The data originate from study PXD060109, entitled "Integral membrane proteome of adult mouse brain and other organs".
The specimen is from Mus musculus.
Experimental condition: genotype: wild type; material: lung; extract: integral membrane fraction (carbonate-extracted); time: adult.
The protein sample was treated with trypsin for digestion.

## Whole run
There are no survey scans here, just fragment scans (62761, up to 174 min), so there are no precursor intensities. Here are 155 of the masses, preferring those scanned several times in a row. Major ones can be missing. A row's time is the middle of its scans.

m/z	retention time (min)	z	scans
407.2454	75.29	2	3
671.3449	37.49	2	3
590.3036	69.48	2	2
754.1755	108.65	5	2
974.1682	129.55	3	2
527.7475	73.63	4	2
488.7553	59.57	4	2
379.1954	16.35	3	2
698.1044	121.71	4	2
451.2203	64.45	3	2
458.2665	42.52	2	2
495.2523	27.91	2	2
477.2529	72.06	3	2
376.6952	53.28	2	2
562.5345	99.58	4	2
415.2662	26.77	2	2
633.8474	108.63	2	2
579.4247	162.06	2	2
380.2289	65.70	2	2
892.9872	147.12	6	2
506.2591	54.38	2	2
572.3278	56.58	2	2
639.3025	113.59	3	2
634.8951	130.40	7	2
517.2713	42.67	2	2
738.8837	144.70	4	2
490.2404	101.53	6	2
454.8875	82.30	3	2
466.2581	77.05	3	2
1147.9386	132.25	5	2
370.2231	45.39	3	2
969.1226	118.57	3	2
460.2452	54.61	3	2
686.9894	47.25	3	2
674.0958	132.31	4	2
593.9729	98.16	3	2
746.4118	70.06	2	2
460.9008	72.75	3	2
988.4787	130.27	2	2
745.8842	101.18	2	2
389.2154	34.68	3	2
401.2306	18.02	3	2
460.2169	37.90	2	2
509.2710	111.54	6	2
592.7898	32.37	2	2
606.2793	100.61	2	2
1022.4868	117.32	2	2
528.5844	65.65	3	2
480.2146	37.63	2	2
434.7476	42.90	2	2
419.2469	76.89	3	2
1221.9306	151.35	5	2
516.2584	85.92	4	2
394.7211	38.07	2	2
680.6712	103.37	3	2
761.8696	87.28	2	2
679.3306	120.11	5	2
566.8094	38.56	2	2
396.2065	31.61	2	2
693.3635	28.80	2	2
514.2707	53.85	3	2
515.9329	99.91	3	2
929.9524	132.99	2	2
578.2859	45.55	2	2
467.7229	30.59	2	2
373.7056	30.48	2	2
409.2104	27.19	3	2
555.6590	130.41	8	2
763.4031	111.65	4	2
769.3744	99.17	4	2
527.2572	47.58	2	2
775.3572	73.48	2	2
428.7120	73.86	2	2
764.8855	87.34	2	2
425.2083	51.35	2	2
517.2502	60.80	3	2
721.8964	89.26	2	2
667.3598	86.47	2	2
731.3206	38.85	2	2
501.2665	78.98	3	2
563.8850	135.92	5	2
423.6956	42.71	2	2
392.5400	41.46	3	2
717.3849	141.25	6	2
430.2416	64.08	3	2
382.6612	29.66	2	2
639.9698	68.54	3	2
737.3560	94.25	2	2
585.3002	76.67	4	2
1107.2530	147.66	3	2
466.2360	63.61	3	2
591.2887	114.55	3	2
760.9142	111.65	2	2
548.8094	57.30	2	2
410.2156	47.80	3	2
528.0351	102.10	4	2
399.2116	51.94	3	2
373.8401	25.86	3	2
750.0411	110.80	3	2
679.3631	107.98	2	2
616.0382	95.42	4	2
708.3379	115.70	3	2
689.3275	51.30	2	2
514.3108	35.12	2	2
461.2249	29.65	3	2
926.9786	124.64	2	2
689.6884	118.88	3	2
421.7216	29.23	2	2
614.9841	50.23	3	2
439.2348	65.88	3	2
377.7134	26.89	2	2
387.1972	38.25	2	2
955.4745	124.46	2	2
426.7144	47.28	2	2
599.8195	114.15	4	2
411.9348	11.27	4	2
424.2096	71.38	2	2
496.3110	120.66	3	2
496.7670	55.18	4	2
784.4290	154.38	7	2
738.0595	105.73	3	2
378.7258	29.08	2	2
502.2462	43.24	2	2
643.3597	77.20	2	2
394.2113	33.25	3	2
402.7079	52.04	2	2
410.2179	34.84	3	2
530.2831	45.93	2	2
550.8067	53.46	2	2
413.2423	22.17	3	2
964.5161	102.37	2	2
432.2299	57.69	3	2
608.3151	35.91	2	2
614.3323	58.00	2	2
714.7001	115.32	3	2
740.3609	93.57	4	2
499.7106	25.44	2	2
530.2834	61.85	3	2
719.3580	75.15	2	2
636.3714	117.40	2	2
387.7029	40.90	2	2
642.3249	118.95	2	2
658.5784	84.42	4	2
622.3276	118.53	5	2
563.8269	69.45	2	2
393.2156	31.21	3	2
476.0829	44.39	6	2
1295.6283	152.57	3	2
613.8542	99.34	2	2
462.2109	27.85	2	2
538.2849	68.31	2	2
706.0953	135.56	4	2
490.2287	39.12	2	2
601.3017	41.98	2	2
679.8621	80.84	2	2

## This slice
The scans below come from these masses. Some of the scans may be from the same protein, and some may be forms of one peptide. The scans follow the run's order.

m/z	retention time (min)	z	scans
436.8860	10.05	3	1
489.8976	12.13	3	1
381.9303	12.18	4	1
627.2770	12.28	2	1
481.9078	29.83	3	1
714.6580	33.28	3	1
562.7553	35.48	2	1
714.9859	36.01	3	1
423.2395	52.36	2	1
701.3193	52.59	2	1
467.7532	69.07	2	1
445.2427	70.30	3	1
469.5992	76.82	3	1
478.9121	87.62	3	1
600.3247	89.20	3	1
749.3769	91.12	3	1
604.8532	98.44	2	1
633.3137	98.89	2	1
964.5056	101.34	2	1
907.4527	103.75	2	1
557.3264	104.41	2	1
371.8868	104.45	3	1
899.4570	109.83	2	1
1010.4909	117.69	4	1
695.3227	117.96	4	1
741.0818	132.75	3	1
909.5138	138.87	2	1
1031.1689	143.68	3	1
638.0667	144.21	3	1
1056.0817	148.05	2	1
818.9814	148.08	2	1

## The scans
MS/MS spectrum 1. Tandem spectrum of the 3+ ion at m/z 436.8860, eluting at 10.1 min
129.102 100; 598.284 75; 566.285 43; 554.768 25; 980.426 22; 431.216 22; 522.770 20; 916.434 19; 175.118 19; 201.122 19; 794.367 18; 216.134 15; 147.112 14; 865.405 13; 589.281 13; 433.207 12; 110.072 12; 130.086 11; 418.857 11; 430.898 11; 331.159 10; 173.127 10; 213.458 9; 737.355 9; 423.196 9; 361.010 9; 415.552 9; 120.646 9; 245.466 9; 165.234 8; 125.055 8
Match: ISKN[Deamidated]AGGEKM[Oxidation]EK
Confidence: 98%
Source protein: Monocarboxylate transporter 10 (Slc16a10, Q3U9N9)
Fragment ions: 147.112 (y1); 737.355 (y6); 794.367 (y7); 865.405 (y8); 433.207 (y8++); 980.426 (y9); 554.768 (y10++); 598.284 (y11++); 201.122 (b2); 129.102 (y1-H2O); 130.086 (y1-NH3); 916.434 (y9-CH4SO); 522.770 (y10-CH4SO++); 566.285 (y11-CH4SO++); 589.281 (y11-H2O++); 173.127 (a2); 415.552 (precursor-CH4SO+++); 431.216 (precursor-NH3+++); 216.134 (internal SK); 331.159 (internal SKN[Deamidated])

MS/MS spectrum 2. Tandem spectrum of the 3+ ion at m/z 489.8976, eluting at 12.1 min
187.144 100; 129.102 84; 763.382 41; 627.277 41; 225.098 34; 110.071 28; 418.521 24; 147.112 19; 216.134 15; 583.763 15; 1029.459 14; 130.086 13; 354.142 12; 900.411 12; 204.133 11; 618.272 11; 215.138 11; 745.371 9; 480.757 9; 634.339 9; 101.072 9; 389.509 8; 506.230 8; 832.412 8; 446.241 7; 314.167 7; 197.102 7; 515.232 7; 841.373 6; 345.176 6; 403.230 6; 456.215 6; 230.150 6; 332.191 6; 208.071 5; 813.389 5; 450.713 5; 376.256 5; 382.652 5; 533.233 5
Match: TISHESGEHSAQGK
Confidence: 99%
Source protein: Endomucin (Emcn, Q9R0H2)
Fragment ions: 147.112 (y1); 204.133 (y2); 332.191 (y3); 403.230 (y4); 314.167 (y6++); 813.389 (y8); 900.411 (y9); 450.713 (y9++); 1029.459 (y10); 515.232 (y10++); 583.763 (y11++); 389.509 (y11+++); 627.277 (y12++); 418.521 (y12+++); 456.215 (y13+++); 215.138 (b2); 841.373 (b8); 533.233 (b10++); 129.102 (y1-H2O); 130.086 (y1-NH3); 506.230 (y10-H2O++); 618.272 (y12-H2O++); 187.144 (a2); 197.102 (internal SH-CO); 225.098 (internal SH); 354.142 (internal SHE); 101.072 (Imm-Q); 110.071 (Imm-H)

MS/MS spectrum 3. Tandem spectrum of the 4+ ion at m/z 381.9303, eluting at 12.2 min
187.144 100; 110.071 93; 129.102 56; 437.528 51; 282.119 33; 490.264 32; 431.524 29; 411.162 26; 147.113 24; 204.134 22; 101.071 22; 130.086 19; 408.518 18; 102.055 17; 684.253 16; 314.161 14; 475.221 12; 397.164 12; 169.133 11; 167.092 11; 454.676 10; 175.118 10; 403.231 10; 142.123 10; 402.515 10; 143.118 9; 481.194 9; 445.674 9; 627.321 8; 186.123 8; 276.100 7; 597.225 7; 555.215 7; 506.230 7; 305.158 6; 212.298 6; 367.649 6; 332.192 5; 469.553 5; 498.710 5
Match: TISH[Carbamidomethyl]ESGEHSAQGK
Confidence: 40%
Alternatives: [Carbamidomethyl]-TISHESGEHSAQGK (confidence 15%); TISHESGE[Carbamidomethyl]HSAQGK (confidence 5%); TISHE[Carbamidomethyl]SGEHSAQGK (confidence 5%)
Source protein: Endomucin (Emcn, Q9R0H2), if the peptide is right
Fragment ions, taking the likeliest candidate: 147.113 (y1); 204.134 (y2); 332.192 (y3); 403.231 (y4); 490.264 (y5); 627.321 (y6); 314.161 (y6++); 408.518 (y11+++); 437.528 (y12+++); 475.221 (y13+++); 129.102 (y1-H2O); 130.086 (y1-NH3); 186.123 (y2-H2O); 305.158 (y6-H2O++); 506.230 (y10-H2O++); 187.144 (a2); 282.119 (internal SH[Carbamidomethyl]); 411.162 (internal SH[Carbamidomethyl]E); 101.071 (Imm-Q); 102.055 (Imm-E); 110.071 (Imm-H)

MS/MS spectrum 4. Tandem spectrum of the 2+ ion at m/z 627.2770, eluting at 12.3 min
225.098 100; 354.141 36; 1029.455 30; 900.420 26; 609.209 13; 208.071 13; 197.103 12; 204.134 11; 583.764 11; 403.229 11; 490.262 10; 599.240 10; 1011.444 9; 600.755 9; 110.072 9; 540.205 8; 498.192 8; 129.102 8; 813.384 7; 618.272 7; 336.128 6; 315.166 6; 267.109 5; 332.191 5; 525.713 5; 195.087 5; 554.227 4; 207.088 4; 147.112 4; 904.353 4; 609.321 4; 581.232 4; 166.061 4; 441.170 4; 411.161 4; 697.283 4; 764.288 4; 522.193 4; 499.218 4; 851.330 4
Relative to scan 2, this peptide measures about 214.13 Da lighter. The peaks in common include that scan's y1, y2, y3, y4, y8, y9, y10 and y11++.
Match: SHESGEHSAQGK
Confidence: 99%
Source protein: Endomucin (Emcn, Q9R0H2)
Fragment ions: 147.112 (y1); 204.134 (y2); 332.191 (y3); 403.229 (y4); 490.262 (y5); 813.384 (y8); 900.420 (y9); 1029.455 (y10); 583.764 (y11++); 225.098 (b2); 354.141 (b3); 441.170 (b4); 498.192 (b5); 764.288 (b7); 851.330 (b8); 525.713 (b10++); 554.227 (b11++); 129.102 (y1-H2O); 315.166 (y3-NH3); 609.321 (y6-H2O); 1011.444 (y10-H2O); 207.088 (b2-H2O); 336.128 (b3-H2O); 904.353 (b9-H2O); 197.103 (a2); 618.272 (precursor-H2O++); 267.109 (internal HE); 411.161 (internal HESG); 110.072 (Imm-H)

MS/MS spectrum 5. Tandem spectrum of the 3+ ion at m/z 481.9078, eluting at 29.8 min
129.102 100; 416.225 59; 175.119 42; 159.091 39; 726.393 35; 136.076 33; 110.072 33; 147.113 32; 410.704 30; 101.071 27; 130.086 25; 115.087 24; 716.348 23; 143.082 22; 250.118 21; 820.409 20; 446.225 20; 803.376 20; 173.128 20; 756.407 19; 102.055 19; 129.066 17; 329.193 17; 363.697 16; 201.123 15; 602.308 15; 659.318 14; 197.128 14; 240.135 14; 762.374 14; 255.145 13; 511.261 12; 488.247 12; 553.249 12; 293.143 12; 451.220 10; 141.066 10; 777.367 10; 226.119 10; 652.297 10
Match: KQQQQSGGWGSPR
Confidence: 99%
Source protein: Leucine-rich repeat and calponin homology domain-containing protein 4 (Lrch4, Q921G6)
Fragment ions: 175.119 (y1); 416.225 (y4); 602.308 (y5); 659.318 (y6); 716.348 (y7); 803.376 (y8); 255.145 (y2-NH3); 293.143 (y5-NH3++); 240.135 (b2-NH3); 101.071 (Imm-Q); 159.091 (Imm-W)

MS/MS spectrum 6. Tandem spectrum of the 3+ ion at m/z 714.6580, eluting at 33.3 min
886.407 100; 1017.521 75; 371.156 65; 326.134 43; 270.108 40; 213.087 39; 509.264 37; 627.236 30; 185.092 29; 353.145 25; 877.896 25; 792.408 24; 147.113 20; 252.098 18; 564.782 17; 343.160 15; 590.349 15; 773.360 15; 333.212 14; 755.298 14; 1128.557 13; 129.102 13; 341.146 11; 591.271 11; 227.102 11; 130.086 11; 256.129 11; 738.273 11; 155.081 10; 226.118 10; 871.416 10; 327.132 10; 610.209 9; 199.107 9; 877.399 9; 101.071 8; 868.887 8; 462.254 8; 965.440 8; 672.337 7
Match: DPGTPENGNDQPQSDKESVK
Confidence: 99%
Source protein: Endomucin (Emcn, Q9R0H2)
Fragment ions: 147.113 (y1); 333.212 (y3); 462.254 (y4); 590.349 (y5); 792.408 (y7); 1017.521 (y9); 509.264 (y9++); 773.360 (y14++); 886.407 (y16++); 965.440 (y18++); 213.087 (b2); 270.108 (b3); 371.156 (b4); 129.102 (y1-H2O); 130.086 (y1-NH3); 1128.557 (y10-NH3); 564.782 (y10-NH3++); 877.399 (y16-H2O++); 877.896 (y16-NH3++); 252.098 (b3-H2O); 353.145 (b4-H2O); 185.092 (a2); 343.160 (a4); 155.081 (internal PG); 199.107 (internal TP); 226.118 (internal QP); 227.102 (internal PE); 256.129 (internal PGT); 341.146 (internal PEN); 627.236 (internal PENGND); 101.071 (Imm-Q)

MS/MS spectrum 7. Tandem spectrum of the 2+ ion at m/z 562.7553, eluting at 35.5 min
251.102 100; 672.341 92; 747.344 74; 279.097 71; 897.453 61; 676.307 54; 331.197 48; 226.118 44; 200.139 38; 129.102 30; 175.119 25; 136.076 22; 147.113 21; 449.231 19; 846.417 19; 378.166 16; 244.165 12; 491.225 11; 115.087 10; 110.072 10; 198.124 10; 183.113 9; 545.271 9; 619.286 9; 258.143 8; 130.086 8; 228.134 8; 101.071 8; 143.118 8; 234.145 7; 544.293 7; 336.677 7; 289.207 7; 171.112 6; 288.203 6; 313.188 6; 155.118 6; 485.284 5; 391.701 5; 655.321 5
Match: DYVAGGAC[Carbamidomethyl]PSK
Confidence: 99%
Source protein: Retinol dehydrogenase 13 (Rdh13, Q8CEE7)
Fragment ions: 147.113 (y1); 234.145 (y2); 331.197 (y3); 491.225 (y4); 619.286 (y6); 676.307 (y7); 747.344 (y8); 846.417 (y9); 279.097 (b2); 378.166 (b3); 129.102 (y1-H2O); 130.086 (y1-NH3); 313.188 (y3-H2O); 251.102 (a2); 143.118 (internal VA-CO); 171.112 (internal VA); 228.134 (internal VAG); 136.076 (Imm-Y)

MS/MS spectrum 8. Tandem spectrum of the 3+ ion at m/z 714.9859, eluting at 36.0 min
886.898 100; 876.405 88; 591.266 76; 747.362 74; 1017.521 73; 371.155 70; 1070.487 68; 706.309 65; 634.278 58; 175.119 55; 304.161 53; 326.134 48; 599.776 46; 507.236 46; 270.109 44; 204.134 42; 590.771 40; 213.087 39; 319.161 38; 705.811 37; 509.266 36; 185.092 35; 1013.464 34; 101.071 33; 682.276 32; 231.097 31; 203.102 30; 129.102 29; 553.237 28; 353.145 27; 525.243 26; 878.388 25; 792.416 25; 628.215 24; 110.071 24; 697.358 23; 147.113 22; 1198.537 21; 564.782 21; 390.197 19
Compared with scan 6, the neutral mass is about 0.98 Da heavier. Shared peaks include that scan's b2, b3, b4, y1, y7, y9 and y9++. Moved by the same mass, divided by the ion's charge: that scan's y16++ to 886.898.
Match: DPGTPEN[Deamidated]GNDQPQSDKESVK
Confidence: 65%
Alternatives: DPGTPENGN[Deamidated]DQPQSDKESVK (confidence 15%); DPGTPENGNDQ[Deamidated]PQSDKESVK (confidence 5%)
Source protein: Endomucin (Emcn, Q9R0H2)
Fragment ions, taking the likeliest candidate: 147.113 (y1); 792.416 (y7); 1017.521 (y9); 509.266 (y9++); 886.898 (y16++); 213.087 (b2); 270.109 (b3); 371.155 (b4); 129.102 (y1-H2O); 564.782 (y10-NH3++); 878.388 (y16-NH3++); 353.145 (b4-H2O); 185.092 (a2); 101.071 (Imm-Q)

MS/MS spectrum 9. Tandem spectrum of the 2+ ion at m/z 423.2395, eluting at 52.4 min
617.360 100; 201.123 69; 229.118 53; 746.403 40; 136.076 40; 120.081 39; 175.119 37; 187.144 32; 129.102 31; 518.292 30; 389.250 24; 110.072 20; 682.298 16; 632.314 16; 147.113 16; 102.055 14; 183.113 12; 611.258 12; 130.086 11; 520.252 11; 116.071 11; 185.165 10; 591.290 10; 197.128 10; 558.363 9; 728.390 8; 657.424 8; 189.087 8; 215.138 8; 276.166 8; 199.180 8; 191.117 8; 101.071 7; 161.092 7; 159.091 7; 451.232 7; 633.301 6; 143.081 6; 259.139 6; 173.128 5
Match: VEVELTR
Confidence: 99%
Source protein: Monocarboxylate transporter 10 (Slc16a10, Q3U9N9)
Fragment ions: 175.119 (y1); 276.166 (y2); 389.250 (y3); 518.292 (y4); 617.360 (y5); 746.403 (y6); 229.118 (b2); 259.139 (y2-NH3); 728.390 (y6-H2O); 201.123 (a2); 187.144 (internal LT-CO); 197.128 (internal LT-H2O); 215.138 (internal LT); 102.055 (Imm-E)

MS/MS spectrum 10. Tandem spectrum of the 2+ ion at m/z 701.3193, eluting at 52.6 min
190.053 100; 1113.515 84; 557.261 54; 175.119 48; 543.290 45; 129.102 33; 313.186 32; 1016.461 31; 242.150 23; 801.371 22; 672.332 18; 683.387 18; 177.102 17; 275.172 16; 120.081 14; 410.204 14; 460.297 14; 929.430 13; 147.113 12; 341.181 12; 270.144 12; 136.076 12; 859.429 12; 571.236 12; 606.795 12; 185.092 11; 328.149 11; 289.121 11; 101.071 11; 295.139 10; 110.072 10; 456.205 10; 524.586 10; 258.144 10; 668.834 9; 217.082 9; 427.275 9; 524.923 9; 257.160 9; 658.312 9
Match: [Acetyl]-M[Oxidation]VPSQEEPAAER
Confidence: 99%
Source protein: Monocarboxylate transporter 10 (Slc16a10, Q3U9N9)
Fragment ions: 175.119 (y1); 543.290 (y5); 672.332 (y6); 801.371 (y7); 929.430 (y8); 1016.461 (y9); 1113.515 (y10); 557.261 (y10++); 606.795 (y11++); 190.053 (b1); 289.121 (b2); 185.092 (internal PS); 571.236 (internal PSQEE); 101.071 (Imm-Q)

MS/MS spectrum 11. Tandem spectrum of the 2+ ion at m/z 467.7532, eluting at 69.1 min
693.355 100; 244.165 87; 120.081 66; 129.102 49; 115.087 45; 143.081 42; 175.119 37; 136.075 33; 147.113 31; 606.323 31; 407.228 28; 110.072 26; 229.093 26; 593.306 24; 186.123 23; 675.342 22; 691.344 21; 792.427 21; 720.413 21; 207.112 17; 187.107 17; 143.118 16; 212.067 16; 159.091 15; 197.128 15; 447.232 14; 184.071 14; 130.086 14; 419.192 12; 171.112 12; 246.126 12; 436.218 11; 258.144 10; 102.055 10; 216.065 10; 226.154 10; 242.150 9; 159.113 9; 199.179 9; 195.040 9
Match: GLNTFTGPK
Confidence: 35%
Source protein: EF-hand calcium binding domain 3 (Efcab3, A0A1D5RLM8), if the peptide is right
Fragment ions: 147.113 (y1); 244.165 (y2); 171.112 (b2); 691.344 (b7); 129.102 (y1-H2O); 130.086 (y1-NH3); 226.154 (y2-H2O); 143.118 (a2); 120.081 (Imm-F)

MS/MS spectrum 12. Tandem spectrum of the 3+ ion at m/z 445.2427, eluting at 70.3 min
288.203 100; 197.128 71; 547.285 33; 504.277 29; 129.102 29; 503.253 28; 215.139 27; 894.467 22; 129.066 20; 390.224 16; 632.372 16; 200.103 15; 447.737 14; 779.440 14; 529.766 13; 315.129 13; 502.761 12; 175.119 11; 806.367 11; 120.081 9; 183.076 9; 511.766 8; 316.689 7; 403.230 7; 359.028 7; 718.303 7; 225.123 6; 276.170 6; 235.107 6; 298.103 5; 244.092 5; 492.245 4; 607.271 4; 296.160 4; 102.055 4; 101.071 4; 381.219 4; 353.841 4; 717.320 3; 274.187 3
Match: unassigned
Several fragments fit a peptide of similar m/z: EIAQDFKTDLR, charge 3, m/z 445.90; its peaks: 175.119 (y1); 288.203 (y2); 403.230 (y3); 504.277 (y4); 632.372 (y5); 779.440 (y6); 894.467 (y7)

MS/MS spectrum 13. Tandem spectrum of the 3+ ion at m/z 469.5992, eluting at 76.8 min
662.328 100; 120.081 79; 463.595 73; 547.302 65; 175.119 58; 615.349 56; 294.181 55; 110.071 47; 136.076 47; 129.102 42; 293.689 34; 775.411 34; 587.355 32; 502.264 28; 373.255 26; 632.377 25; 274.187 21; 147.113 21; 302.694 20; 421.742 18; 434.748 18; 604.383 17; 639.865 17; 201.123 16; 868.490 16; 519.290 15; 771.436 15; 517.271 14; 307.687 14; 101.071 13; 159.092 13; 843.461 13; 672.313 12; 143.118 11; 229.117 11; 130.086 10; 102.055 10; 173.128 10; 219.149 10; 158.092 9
Match: no confident match

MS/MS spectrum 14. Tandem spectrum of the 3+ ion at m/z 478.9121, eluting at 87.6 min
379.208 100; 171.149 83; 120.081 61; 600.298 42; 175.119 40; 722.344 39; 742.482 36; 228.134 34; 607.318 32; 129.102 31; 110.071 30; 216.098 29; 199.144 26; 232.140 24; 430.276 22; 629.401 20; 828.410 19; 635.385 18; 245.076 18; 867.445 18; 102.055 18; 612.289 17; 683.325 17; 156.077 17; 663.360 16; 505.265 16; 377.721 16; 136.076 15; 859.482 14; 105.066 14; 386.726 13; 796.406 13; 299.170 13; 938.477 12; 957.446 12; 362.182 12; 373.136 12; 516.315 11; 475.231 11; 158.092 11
Match: KVDQELDEVFGR
Confidence: 99%
Source protein: Cytochrome P450 4V2 (Cyp4v2, Q9DBW0)
Fragment ions: 175.119 (y1); 232.140 (y2); 379.208 (y3); 607.318 (y5); 722.344 (y6); 600.298 (b5); 828.410 (b7); 957.446 (b8); 158.092 (y1-NH3); 362.182 (y3-NH3); 373.136 (internal DQE); 102.055 (Imm-E); 120.081 (Imm-F)

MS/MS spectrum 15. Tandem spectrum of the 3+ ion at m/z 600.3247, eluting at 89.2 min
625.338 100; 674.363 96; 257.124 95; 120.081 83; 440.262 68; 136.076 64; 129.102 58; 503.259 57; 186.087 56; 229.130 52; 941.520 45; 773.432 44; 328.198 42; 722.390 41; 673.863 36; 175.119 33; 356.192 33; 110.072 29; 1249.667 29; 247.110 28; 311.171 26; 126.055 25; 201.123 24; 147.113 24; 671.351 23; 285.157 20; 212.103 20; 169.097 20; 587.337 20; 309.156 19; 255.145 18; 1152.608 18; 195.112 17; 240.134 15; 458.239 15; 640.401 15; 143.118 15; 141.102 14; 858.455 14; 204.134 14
Match: AGGAVPPPPNPAVSFPAPR
Confidence: 99%
Source protein: Protein MAL2 (Mal2, Q8BI08)
Fragment ions: 175.119 (y1); 440.262 (y4); 674.363 (y6); 773.432 (y7); 941.520 (y9); 1152.608 (y11); 1249.667 (y12); 625.338 (y12++); 673.863 (y13++); 722.390 (y14++); 186.087 (b3); 257.124 (b4); 356.192 (b5); 858.455 (b10); 255.145 (y2-NH3); 229.130 (a4); 328.198 (a5); 141.102 (internal PA-CO); 169.097 (internal PA); 195.112 (internal PP); 212.103 (internal PN); 285.157 (internal GGAV); 309.156 (internal PPN); 503.259 (internal PPPPN); 120.081 (Imm-F)

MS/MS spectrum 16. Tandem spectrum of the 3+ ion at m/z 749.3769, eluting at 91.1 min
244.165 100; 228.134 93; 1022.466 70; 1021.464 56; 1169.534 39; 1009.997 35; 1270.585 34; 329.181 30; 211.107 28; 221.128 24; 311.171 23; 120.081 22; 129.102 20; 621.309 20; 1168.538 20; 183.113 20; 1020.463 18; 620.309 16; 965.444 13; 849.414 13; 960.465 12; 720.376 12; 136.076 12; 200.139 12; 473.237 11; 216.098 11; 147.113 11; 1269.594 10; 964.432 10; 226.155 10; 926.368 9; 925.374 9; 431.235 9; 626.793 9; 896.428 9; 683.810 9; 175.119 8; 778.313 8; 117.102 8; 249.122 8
Match: VQVQSNRENLEQAFEVAER
Confidence: 60%
Source protein: Microtubule-actin cross-linking factor 1, isoforms 1/2/3/4 (Macf1, Q9QXZ0), if the peptide is right
Fragment ions: 175.119 (y1); 896.428 (y15++); 960.465 (y16++); 1009.997 (y17++); 228.134 (b2); 211.107 (b2-NH3); 200.139 (a2); 120.081 (Imm-F)

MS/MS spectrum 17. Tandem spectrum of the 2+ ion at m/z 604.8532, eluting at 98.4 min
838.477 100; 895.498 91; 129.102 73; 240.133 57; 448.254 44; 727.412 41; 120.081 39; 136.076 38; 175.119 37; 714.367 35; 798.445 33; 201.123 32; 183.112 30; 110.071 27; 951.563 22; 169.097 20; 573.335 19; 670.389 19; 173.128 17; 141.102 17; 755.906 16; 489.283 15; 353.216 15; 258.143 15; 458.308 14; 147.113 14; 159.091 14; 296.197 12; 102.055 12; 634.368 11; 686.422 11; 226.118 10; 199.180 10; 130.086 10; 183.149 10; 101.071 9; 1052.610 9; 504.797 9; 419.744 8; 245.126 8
Match: VTLPAGPD[Carbamidomethyl]ILR
Confidence: 35%
Source protein: Protein MAL2 (Mal2, Q8BI08), if the peptide is right
Fragment ions: 175.119 (y1); 573.335 (y4); 670.389 (y5); 727.412 (y6); 798.445 (y7); 895.498 (y8); 448.254 (y8++); 504.797 (y9++); 201.123 (b2); 183.112 (b2-H2O); 296.197 (b3-H2O); 173.128 (a2); 226.118 (internal PAG)

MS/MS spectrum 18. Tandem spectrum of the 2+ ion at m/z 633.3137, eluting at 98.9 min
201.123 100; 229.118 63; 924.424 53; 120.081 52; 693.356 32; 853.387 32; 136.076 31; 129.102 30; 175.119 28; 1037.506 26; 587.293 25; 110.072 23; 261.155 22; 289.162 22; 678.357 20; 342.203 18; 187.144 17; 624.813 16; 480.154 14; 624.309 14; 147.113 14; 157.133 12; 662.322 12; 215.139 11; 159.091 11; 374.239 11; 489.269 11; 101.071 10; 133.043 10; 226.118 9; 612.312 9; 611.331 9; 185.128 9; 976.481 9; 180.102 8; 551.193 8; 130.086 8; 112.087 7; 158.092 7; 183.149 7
Match: DIIAC[Carbamidomethyl]GFDINK
Confidence: 99%
Source protein: Tryptophan--tRNA ligase, cytoplasmic (Wars1, P32921)
Fragment ions: 147.113 (y1); 261.155 (y2); 374.239 (y3); 489.269 (y4); 693.356 (y6); 853.387 (y7); 924.424 (y8); 1037.506 (y9); 229.118 (b2); 342.203 (b3); 129.102 (y1-H2O); 130.086 (y1-NH3); 201.123 (a2); 624.309 (precursor-H2O++); 157.133 (internal IA-CO); 185.128 (internal IA); 480.154 (internal C[Carbamidomethyl]GFD); 120.081 (Imm-F); 133.043 (Imm-C(cam)); 624.813 (precursor-H2O++ iso1)

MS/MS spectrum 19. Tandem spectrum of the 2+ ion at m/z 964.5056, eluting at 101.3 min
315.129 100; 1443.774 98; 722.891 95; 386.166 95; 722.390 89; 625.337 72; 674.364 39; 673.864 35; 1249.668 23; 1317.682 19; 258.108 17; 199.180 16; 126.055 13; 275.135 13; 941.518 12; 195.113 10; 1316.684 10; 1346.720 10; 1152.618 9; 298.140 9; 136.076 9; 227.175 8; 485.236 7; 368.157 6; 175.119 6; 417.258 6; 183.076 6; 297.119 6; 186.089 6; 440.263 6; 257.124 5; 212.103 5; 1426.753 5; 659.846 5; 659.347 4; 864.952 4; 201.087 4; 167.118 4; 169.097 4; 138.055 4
Against scan 15, the neutral mass is about 129.04 Da heavier. Shared peaks include scan 15's y4, y6, y9, y11, y12, y12++, y13++ and y14++. Shifted by that mass: that scan's b3 to 315.129 (b4 here), b4 to 386.166 (b5 here), b5 to 485.236 (b6 here).
Match: [Acetyl]-SAGGAVPPPPNPAVSFPAPR
Confidence: 99%
Source protein: Protein MAL2 (Mal2, Q8BI08)
Fragment ions: 175.119 (y1); 440.263 (y4); 674.364 (y6); 941.518 (y9); 1152.618 (y11); 1249.668 (y12); 625.337 (y12++); 1346.720 (y13); 673.864 (y13++); 1443.774 (y14); 722.390 (y14++); 201.087 (b2); 258.108 (b3); 315.129 (b4); 386.166 (b5); 485.236 (b6); 1426.753 (y14-NH3); 183.076 (b2-H2O); 297.119 (b4-H2O); 368.157 (b5-H2O); 167.118 (internal PP-CO); 169.097 (internal PA); 186.089 (internal AGG); 195.113 (internal PP); 212.103 (internal PN); 257.124 (internal AGGA); 722.891 (y14++ iso1)

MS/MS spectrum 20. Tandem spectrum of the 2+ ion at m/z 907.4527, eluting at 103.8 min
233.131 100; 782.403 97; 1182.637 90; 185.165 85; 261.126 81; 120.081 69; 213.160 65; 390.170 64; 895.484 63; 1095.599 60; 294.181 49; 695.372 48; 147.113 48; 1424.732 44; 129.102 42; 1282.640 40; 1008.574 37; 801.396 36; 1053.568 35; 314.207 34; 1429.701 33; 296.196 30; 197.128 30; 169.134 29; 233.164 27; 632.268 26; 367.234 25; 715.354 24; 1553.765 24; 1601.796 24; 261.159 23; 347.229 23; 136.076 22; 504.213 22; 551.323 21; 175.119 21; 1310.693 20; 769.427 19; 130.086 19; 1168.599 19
Match: M[Oxidation]LENQSSLLSGSSGIFK
Confidence: 99%
Source protein: Monocarboxylate transporter 10 (Slc16a10, Q3U9N9)
Fragment ions: 147.113 (y1); 294.181 (y2); 551.323 (y5); 695.372 (y7); 782.403 (y8); 895.484 (y9); 1008.574 (y10); 1095.599 (y11); 1182.637 (y12); 1310.693 (y13); 1424.732 (y14); 1553.765 (y15); 261.126 (b2); 390.170 (b3); 504.213 (b4); 632.268 (b5); 129.102 (y1-H2O); 130.086 (y1-NH3); 197.128 (b2-CH4SO); 233.131 (a2); 233.164 (internal IF-CO); 261.159 (internal IF); 296.196 (internal SLL-H2O); 314.207 (internal SLL); 120.081 (Imm-F)

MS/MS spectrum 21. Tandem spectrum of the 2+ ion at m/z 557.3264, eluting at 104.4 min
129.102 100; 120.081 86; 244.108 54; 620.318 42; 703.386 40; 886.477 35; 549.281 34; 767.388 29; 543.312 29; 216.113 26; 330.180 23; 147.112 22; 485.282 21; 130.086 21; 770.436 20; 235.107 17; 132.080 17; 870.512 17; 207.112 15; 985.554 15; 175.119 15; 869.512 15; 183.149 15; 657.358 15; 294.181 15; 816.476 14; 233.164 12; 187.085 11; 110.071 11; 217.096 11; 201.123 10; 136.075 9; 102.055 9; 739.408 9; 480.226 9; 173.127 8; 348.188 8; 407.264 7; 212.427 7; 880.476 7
Match: KVFNFALFK
Confidence: 99%
Source protein: Monocarboxylate transporter 10 (Slc16a10, Q3U9N9)
Fragment ions: 147.112 (y1); 294.181 (y2); 407.264 (y3); 739.408 (y6); 886.477 (y7); 985.554 (y8); 129.102 (y1-H2O); 130.086 (y1-NH3); 480.226 (internal FNFA); 120.081 (Imm-F)
Likely also present: FSLFAGGM[Oxidation]LR, charge 2, m/z 557.79; its peaks: 175.119 (y1); 235.107 (b2); 348.188 (b3); 549.281 (y5); 620.318 (y6); 767.388 (y7)

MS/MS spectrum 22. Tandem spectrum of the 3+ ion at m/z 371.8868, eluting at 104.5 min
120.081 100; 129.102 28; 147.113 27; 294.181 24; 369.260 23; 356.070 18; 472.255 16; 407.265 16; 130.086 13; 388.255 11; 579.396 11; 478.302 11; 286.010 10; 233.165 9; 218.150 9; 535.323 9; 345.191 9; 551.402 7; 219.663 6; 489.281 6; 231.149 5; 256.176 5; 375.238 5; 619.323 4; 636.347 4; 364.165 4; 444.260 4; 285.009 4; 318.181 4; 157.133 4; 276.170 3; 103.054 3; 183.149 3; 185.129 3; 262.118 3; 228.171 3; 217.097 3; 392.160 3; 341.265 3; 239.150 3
The same neutral mass as scan 21, in a different charge state and at about the same time. The peaks in common include that scan's y1, y2 and y3.
Match: KVFNFALFK
Confidence: 99%
Source protein: Monocarboxylate transporter 10 (Slc16a10, Q3U9N9)
Fragment ions: 147.113 (y1); 294.181 (y2); 407.265 (y3); 478.302 (y4); 228.171 (b2); 375.238 (b3); 489.281 (b4); 636.347 (b5); 129.102 (y1-H2O); 130.086 (y1-NH3); 276.170 (y2-H2O); 472.255 (b4-NH3); 619.323 (b5-NH3); 345.191 (b6-H2O++); 157.133 (internal AL-CO); 185.129 (internal AL); 262.118 (internal FN); 120.081 (Imm-F)
Likely also present: VRLPLFGLAK, charge 3, m/z 371.91; its peaks: 218.150 (y2); 256.176 (b2); 369.260 (b3); 388.255 (y4); 535.323 (y5); 579.396 (b5)

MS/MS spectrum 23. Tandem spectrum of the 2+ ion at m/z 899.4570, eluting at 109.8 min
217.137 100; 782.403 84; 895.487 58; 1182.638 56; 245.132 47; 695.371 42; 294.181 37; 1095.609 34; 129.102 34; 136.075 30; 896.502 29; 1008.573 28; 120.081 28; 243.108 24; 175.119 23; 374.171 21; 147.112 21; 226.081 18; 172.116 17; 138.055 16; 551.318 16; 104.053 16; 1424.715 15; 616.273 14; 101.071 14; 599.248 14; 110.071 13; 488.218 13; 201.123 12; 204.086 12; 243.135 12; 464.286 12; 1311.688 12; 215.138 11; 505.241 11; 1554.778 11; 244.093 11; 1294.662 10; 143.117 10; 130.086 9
Relative to scan 20, this peptide measures about 15.99 Da lighter. Shared peaks include that scan's y2, y5, y7, y8, y9, y10, y11 and y12. Moved by the same mass: that scan's b2 to 245.132, b3 to 374.171, b4 to 488.218, b5 to 616.273.
Match: MLENQSSLLSGSSGIFK
Confidence: 99%
Source protein: Monocarboxylate transporter 10 (Slc16a10, Q3U9N9)
Fragment ions: 147.112 (y1); 294.181 (y2); 464.286 (y4); 551.318 (y5); 695.371 (y7); 782.403 (y8); 895.487 (y9); 1008.573 (y10); 1095.609 (y11); 1182.638 (y12); 245.132 (b2); 374.171 (b3); 488.218 (b4); 616.273 (b5); 129.102 (y1-H2O); 130.086 (y1-NH3); 599.248 (b5-NH3); 217.137 (a2); 201.123 (internal SL); 215.138 (internal LE-CO); 226.081 (internal EN-H2O); 243.108 (internal NQ); 243.135 (internal LE); 244.093 (internal EN); 101.071 (Imm-Q); 104.053 (Imm-M); 120.081 (Imm-F)

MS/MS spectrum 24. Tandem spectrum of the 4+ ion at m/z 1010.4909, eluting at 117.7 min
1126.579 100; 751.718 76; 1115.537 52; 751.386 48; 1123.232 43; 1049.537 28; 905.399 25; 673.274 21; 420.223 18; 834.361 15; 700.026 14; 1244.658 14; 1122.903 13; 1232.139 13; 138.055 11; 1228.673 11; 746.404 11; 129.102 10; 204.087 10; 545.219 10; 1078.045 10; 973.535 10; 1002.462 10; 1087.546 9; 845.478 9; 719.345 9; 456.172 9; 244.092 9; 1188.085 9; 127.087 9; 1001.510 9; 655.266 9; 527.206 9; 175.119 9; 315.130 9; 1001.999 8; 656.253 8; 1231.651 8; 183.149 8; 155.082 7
Match: ETNEAQPPGPAPSDDAPLPGPGPSDVSDVAAEKVEVELTR
Confidence: 60%
Source protein: Monocarboxylate transporter 10 (Slc16a10, Q3U9N9), if the peptide is right
Fragment ions: 175.119 (y1); 746.404 (y6); 845.478 (y7); 1049.537 (y20++); 700.026 (y20+++); 1078.045 (y21++); 1126.579 (y22++); 751.386 (y22+++); 1231.651 (y24++); 1122.903 (y34+++); 545.219 (b5); 673.274 (b6); 456.172 (b4-H2O); 527.206 (b5-H2O); 655.266 (b6-H2O); 656.253 (b6-NH3); 127.087 (internal PG-CO); 155.082 (internal PG); 244.092 (internal NE); 315.130 (internal NEA); 420.223 (internal PPGPA); 751.718 (y22+++ iso1); 1123.232 (y34+++ iso1)

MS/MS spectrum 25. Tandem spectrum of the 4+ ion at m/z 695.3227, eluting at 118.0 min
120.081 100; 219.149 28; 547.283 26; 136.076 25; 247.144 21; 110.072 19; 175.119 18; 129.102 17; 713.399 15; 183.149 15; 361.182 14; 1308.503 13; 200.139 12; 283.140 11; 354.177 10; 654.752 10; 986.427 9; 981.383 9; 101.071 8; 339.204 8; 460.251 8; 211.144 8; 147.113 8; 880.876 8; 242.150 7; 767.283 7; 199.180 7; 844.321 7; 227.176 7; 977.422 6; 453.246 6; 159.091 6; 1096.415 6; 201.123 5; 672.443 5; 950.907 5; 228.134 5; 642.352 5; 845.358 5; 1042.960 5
Match: NLQAHYEDFLQDSHDSALFSVADR
Confidence: 90%
Source protein: Microtubule-actin cross-linking factor 1, isoforms 1/2/3/4 (Macf1, Q9QXZ0)
Fragment ions: 175.119 (y1); 361.182 (y3); 460.251 (y4); 547.283 (y5); 228.134 (b2); 950.907 (b16++); 986.427 (b17++); 1042.960 (b18++); 977.422 (b17-H2O++); 200.139 (a2); 242.150 (internal LQ); 101.071 (Imm-Q); 110.072 (Imm-H); 120.081 (Imm-F); 136.076 (Imm-Y)

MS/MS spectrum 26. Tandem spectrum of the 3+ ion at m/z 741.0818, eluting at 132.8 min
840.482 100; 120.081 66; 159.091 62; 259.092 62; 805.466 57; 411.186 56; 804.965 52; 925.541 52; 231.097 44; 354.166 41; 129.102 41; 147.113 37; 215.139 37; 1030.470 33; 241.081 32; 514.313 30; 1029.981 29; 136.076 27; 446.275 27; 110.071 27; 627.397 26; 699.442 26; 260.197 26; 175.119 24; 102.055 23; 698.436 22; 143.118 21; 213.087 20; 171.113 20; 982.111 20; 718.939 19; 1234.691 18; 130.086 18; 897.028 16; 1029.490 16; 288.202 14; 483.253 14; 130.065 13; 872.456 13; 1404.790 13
Match: EELGLAGDLILRPNNGIWIK
Confidence: 90%
Source protein: Cytochrome P450 4V2 (Cyp4v2, Q9DBW0)
Fragment ions: 147.113 (y1); 260.197 (y2); 446.275 (y3); 718.939 (y12++); 804.965 (y14++); 840.482 (y15++); 897.028 (y16++); 925.541 (y17++); 259.092 (b2); 129.102 (y1-H2O); 130.086 (y1-NH3); 241.081 (b2-H2O); 354.166 (b3-H2O); 411.186 (b4-H2O); 102.055 (a1); 231.097 (a2); 143.118 (internal LG-CO); 171.113 (internal LG); 159.091 (Imm-W); 805.466 (y14++ iso1)

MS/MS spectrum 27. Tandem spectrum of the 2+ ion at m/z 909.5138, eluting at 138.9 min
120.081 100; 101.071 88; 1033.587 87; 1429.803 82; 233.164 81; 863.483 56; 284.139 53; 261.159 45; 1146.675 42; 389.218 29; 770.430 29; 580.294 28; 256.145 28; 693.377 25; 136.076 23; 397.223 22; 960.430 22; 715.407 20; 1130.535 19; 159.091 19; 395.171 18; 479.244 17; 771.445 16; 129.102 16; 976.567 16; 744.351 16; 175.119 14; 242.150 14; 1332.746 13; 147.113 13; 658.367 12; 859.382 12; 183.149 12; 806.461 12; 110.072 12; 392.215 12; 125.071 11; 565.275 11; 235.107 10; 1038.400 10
Match: FLQPWLGLGLLTSTGSK
Confidence: 99%
Source protein: Cytochrome P450 4V2 (Cyp4v2, Q9DBW0)
Fragment ions: 147.113 (y1); 392.215 (y4); 479.244 (y5); 580.294 (y6); 693.377 (y7); 806.461 (y8); 863.483 (y9); 976.567 (y10); 1033.587 (y11); 1146.675 (y12); 1332.746 (y13); 1429.803 (y14); 715.407 (y14++); 261.159 (b2); 389.218 (b3); 129.102 (y1-H2O); 658.367 (y13-NH3++); 770.430 (y15-H2O++); 233.164 (a2); 242.150 (internal LQ); 256.145 (internal PW-CO); 284.139 (internal PW); 397.223 (internal PWL); 101.071 (Imm-Q); 120.081 (Imm-F); 159.091 (Imm-W)
Likely also present: IYDC[Carbamidomethyl]ELEDVADFEGLTDFSDTFK, charge 3, m/z 910.40; its peaks: 744.351 (y6); 859.382 (y7); 960.430 (y8); 1130.535 (y10)

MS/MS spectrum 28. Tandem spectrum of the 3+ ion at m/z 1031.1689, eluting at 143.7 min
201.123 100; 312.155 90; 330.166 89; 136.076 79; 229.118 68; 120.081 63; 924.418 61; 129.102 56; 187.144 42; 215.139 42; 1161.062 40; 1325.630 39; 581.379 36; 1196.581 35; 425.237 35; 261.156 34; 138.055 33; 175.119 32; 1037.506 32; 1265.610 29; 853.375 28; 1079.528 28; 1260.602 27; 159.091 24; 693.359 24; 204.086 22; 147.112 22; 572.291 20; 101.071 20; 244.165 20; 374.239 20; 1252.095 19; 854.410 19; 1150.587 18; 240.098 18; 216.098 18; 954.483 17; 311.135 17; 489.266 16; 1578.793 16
Against scan 18, this peptide measures about 1825.87 Da heavier. Recurring here: scan 18's y1, y2, y3, y4, y6, y7, y8 and y9.
Match: DLTLEQAYSYTVENAKDIIAC[Carbamidomethyl]GFDINK
Confidence: 99%
Source protein: Tryptophan--tRNA ligase, cytoplasmic (Wars1, P32921)
Fragment ions: 147.112 (y1); 261.156 (y2); 374.239 (y3); 489.266 (y4); 693.359 (y6); 853.375 (y7); 924.418 (y8); 1037.506 (y9); 1150.587 (y10); 1265.610 (y11); 1578.793 (y14); 854.410 (y15++); 954.483 (y17++); 1079.528 (y19++); 1161.062 (y20++); 1196.581 (y21++); 1260.602 (y22++); 229.118 (b2); 330.166 (b3); 572.291 (b5); 129.102 (y1-H2O); 1252.095 (y22-NH3++); 312.155 (b3-H2O); 425.237 (b4-H2O); 201.123 (a2); 187.144 (internal LT-CO); 215.139 (internal LT); 101.071 (Imm-Q); 120.081 (Imm-F); 136.076 (Imm-Y)

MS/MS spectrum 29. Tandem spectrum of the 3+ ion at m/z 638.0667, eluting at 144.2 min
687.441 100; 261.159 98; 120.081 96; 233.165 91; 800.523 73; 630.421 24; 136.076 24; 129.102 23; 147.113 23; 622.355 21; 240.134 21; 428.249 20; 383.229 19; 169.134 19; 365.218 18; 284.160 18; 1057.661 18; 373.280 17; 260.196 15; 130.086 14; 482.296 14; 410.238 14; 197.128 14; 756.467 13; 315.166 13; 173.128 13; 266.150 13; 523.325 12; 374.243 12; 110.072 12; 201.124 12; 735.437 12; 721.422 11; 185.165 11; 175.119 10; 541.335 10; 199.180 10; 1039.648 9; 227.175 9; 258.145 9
Match: FLLPVSVVGTVIGGTVLLK
Confidence: 99%
Source protein: Retinol dehydrogenase 13 (Rdh13, Q8CEE7)
Fragment ions: 147.113 (y1); 260.196 (y2); 373.280 (y3); 630.421 (y6); 687.441 (y7); 800.523 (y8); 1057.661 (y11); 261.159 (b2); 374.243 (b3); 756.467 (b7); 129.102 (y1-H2O); 130.086 (y1-NH3); 1039.648 (y11-H2O); 233.165 (a2); 169.134 (internal PV-CO); 173.128 (internal TV-CO); 197.128 (internal PV); 199.180 (internal LL-CO); 201.124 (internal TV); 227.175 (internal LL); 240.134 (internal VGT-H2O); 258.145 (internal VGT); 266.150 (internal PVS-H2O); 284.160 (internal PVS); 315.166 (internal GGTV); 383.229 (internal PVSV); 482.296 (internal PVSVV); 120.081 (Imm-F)

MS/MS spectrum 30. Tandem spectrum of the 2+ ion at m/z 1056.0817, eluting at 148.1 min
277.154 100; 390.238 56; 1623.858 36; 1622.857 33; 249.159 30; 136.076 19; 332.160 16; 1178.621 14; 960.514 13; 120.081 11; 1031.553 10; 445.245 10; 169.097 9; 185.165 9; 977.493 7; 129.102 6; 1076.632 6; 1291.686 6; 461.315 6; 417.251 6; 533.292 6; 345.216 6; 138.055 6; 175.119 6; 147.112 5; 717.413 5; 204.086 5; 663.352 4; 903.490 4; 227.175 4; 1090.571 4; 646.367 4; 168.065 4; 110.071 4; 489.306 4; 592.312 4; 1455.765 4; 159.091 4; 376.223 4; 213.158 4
Match: YLLVPAYIFAGWAIADSLK
Confidence: 99%
Source protein: Dol-P-Glc:Glc(2)Man(9)GlcNAc(2)-PP-Dol alpha-1,2-glucosyltransferase (Alg10b, Q3UGP8)
Fragment ions: 147.112 (y1); 533.292 (y5); 717.413 (y7); 903.490 (y8); 960.514 (y9); 1031.553 (y10); 1178.621 (y11); 1622.857 (y15); 277.154 (b2); 390.238 (b3); 489.306 (b4); 129.102 (y1-H2O); 249.159 (a2); 461.315 (a4); 169.097 (internal PA); 185.165 (internal LV-CO); 213.158 (internal LV); 227.175 (internal LL); 332.160 (internal PAY); 445.245 (internal PAYI); 592.312 (internal PAYIF); 663.352 (internal PAYIFA); 120.081 (Imm-F); 136.076 (Imm-Y); 159.091 (Imm-W); 1623.858 (y15 iso1)

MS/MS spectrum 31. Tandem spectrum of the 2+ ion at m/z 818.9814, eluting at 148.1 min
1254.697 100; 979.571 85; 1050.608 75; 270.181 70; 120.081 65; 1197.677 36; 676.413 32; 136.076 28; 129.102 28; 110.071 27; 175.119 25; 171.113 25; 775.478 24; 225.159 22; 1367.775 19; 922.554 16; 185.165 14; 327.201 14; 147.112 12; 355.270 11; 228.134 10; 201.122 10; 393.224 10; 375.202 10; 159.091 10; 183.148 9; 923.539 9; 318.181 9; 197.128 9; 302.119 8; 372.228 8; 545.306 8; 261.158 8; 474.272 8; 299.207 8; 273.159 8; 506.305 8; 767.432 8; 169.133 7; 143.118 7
Match: LGVIGFAGFVGLLFAR
Confidence: 99%
Source protein: MICOS complex subunit Mic26 (Apoo, Q9DCZ4)
Fragment ions: 175.119 (y1); 393.224 (y3); 506.305 (y4); 676.413 (y6); 775.478 (y7); 922.554 (y8); 979.571 (y9); 1050.608 (y10); 1197.677 (y11); 1254.697 (y12); 1367.775 (y13); 171.113 (b2); 270.181 (b3); 143.118 (a2); 261.158 (internal LF); 318.181 (internal IGF); 327.201 (internal GVIG); 375.202 (internal AGFV); 120.081 (Imm-F)

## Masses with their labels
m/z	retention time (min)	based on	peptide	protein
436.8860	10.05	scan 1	ISKN[Deamidated]AGGEKM[Oxidation]EK	Slc16a10
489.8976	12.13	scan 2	TISHESGEHSAQGK	Emcn
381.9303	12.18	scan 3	TISH[Carbamidomethyl]ESGEHSAQGK (only a guess)	Emcn, if the peptide is right
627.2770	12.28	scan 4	SHESGEHSAQGK	Emcn
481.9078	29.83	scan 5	KQQQQSGGWGSPR	Lrch4
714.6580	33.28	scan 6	DPGTPENGNDQPQSDKESVK	Emcn
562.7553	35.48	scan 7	DYVAGGAC[Carbamidomethyl]PSK	Rdh13
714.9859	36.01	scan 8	DPGTPEN[Deamidated]GNDQPQSDKESVK (site uncertain)	Emcn
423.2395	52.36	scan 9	VEVELTR	Slc16a10
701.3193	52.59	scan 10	[Acetyl]-M[Oxidation]VPSQEEPAAER	Slc16a10
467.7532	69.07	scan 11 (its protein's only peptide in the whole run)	GLNTFTGPK (only a guess)	Efcab3, if the peptide is right (rests on one peptide)
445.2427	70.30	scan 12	not assigned	-
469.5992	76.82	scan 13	not assigned	-
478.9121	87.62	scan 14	KVDQELDEVFGR	Cyp4v2
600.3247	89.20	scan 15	AGGAVPPPPNPAVSFPAPR	Mal2
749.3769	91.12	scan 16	VQVQSNRENLEQAFEVAER (uncertain)	Macf1, if the peptide is right
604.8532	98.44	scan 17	VTLPAGPD[Carbamidomethyl]ILR (only a guess)	Mal2, if the peptide is right
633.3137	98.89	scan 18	DIIAC[Carbamidomethyl]GFDINK	Wars1
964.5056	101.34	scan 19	[Acetyl]-SAGGAVPPPPNPAVSFPAPR	Mal2
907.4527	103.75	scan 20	M[Oxidation]LENQSSLLSGSSGIFK	Slc16a10
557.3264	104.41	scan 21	KVFNFALFK	Slc16a10
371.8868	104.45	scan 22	KVFNFALFK	Slc16a10
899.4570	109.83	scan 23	MLENQSSLLSGSSGIFK	Slc16a10
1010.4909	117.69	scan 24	ETNEAQPPGPAPSDDAPLPGPGPSDVSDVAAEKVEVELTR (uncertain)	Slc16a10, if the peptide is right
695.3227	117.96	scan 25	NLQAHYEDFLQDSHDSALFSVADR	Macf1
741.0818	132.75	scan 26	EELGLAGDLILRPNNGIWIK	Cyp4v2
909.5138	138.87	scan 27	FLQPWLGLGLLTSTGSK	Cyp4v2
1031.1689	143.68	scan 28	DLTLEQAYSYTVENAKDIIAC[Carbamidomethyl]GFDINK	Wars1
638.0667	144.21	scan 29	FLLPVSVVGTVIGGTVLLK	Rdh13
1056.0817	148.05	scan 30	YLLVPAYIFAGWAIADSLK	Alg10b
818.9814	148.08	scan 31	LGVIGFAGFVGLLFAR	Apoo

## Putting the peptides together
- Scans 1, 9, 10, 20, 21, 22 and 23: 5 peptides of Monocarboxylate transporter 10 (Slc16a10, Q3U9N9). These scans cover residues 1-12, 46-52, 278-286 and 477-505 of its 512 residues. Scan 24 may belong here too.
- Scans 2, 4, 6 and 8: 3 peptides of Endomucin (Emcn, Q9R0H2). These scans cover residues 220-239 and 245-258 of its 261 residues. Scan 3 may belong here too.
- Scans 7 and 29: 2 peptides of Retinol dehydrogenase 13 (Rdh13, Q8CEE7). These scans cover residues 4-33 of its 334 residues.
- Scans 14, 26 and 27: 3 peptides of Cytochrome P450 4V2 (Cyp4v2, Q9DBW0). These scans cover residues 126-142, 354-365 and 497-516 of its 525 residues.
- Scans 15 and 19: 2 peptides of Protein MAL2 (Mal2, Q8BI08). These scans cover residues 2-21 of its 175 residues. Scan 17 may belong here too.
- Scans 18 and 28: 2 peptides of Tryptophan--tRNA ligase, cytoplasmic (Wars1, P32921). These scans cover residues 209-235 of its 481 residues.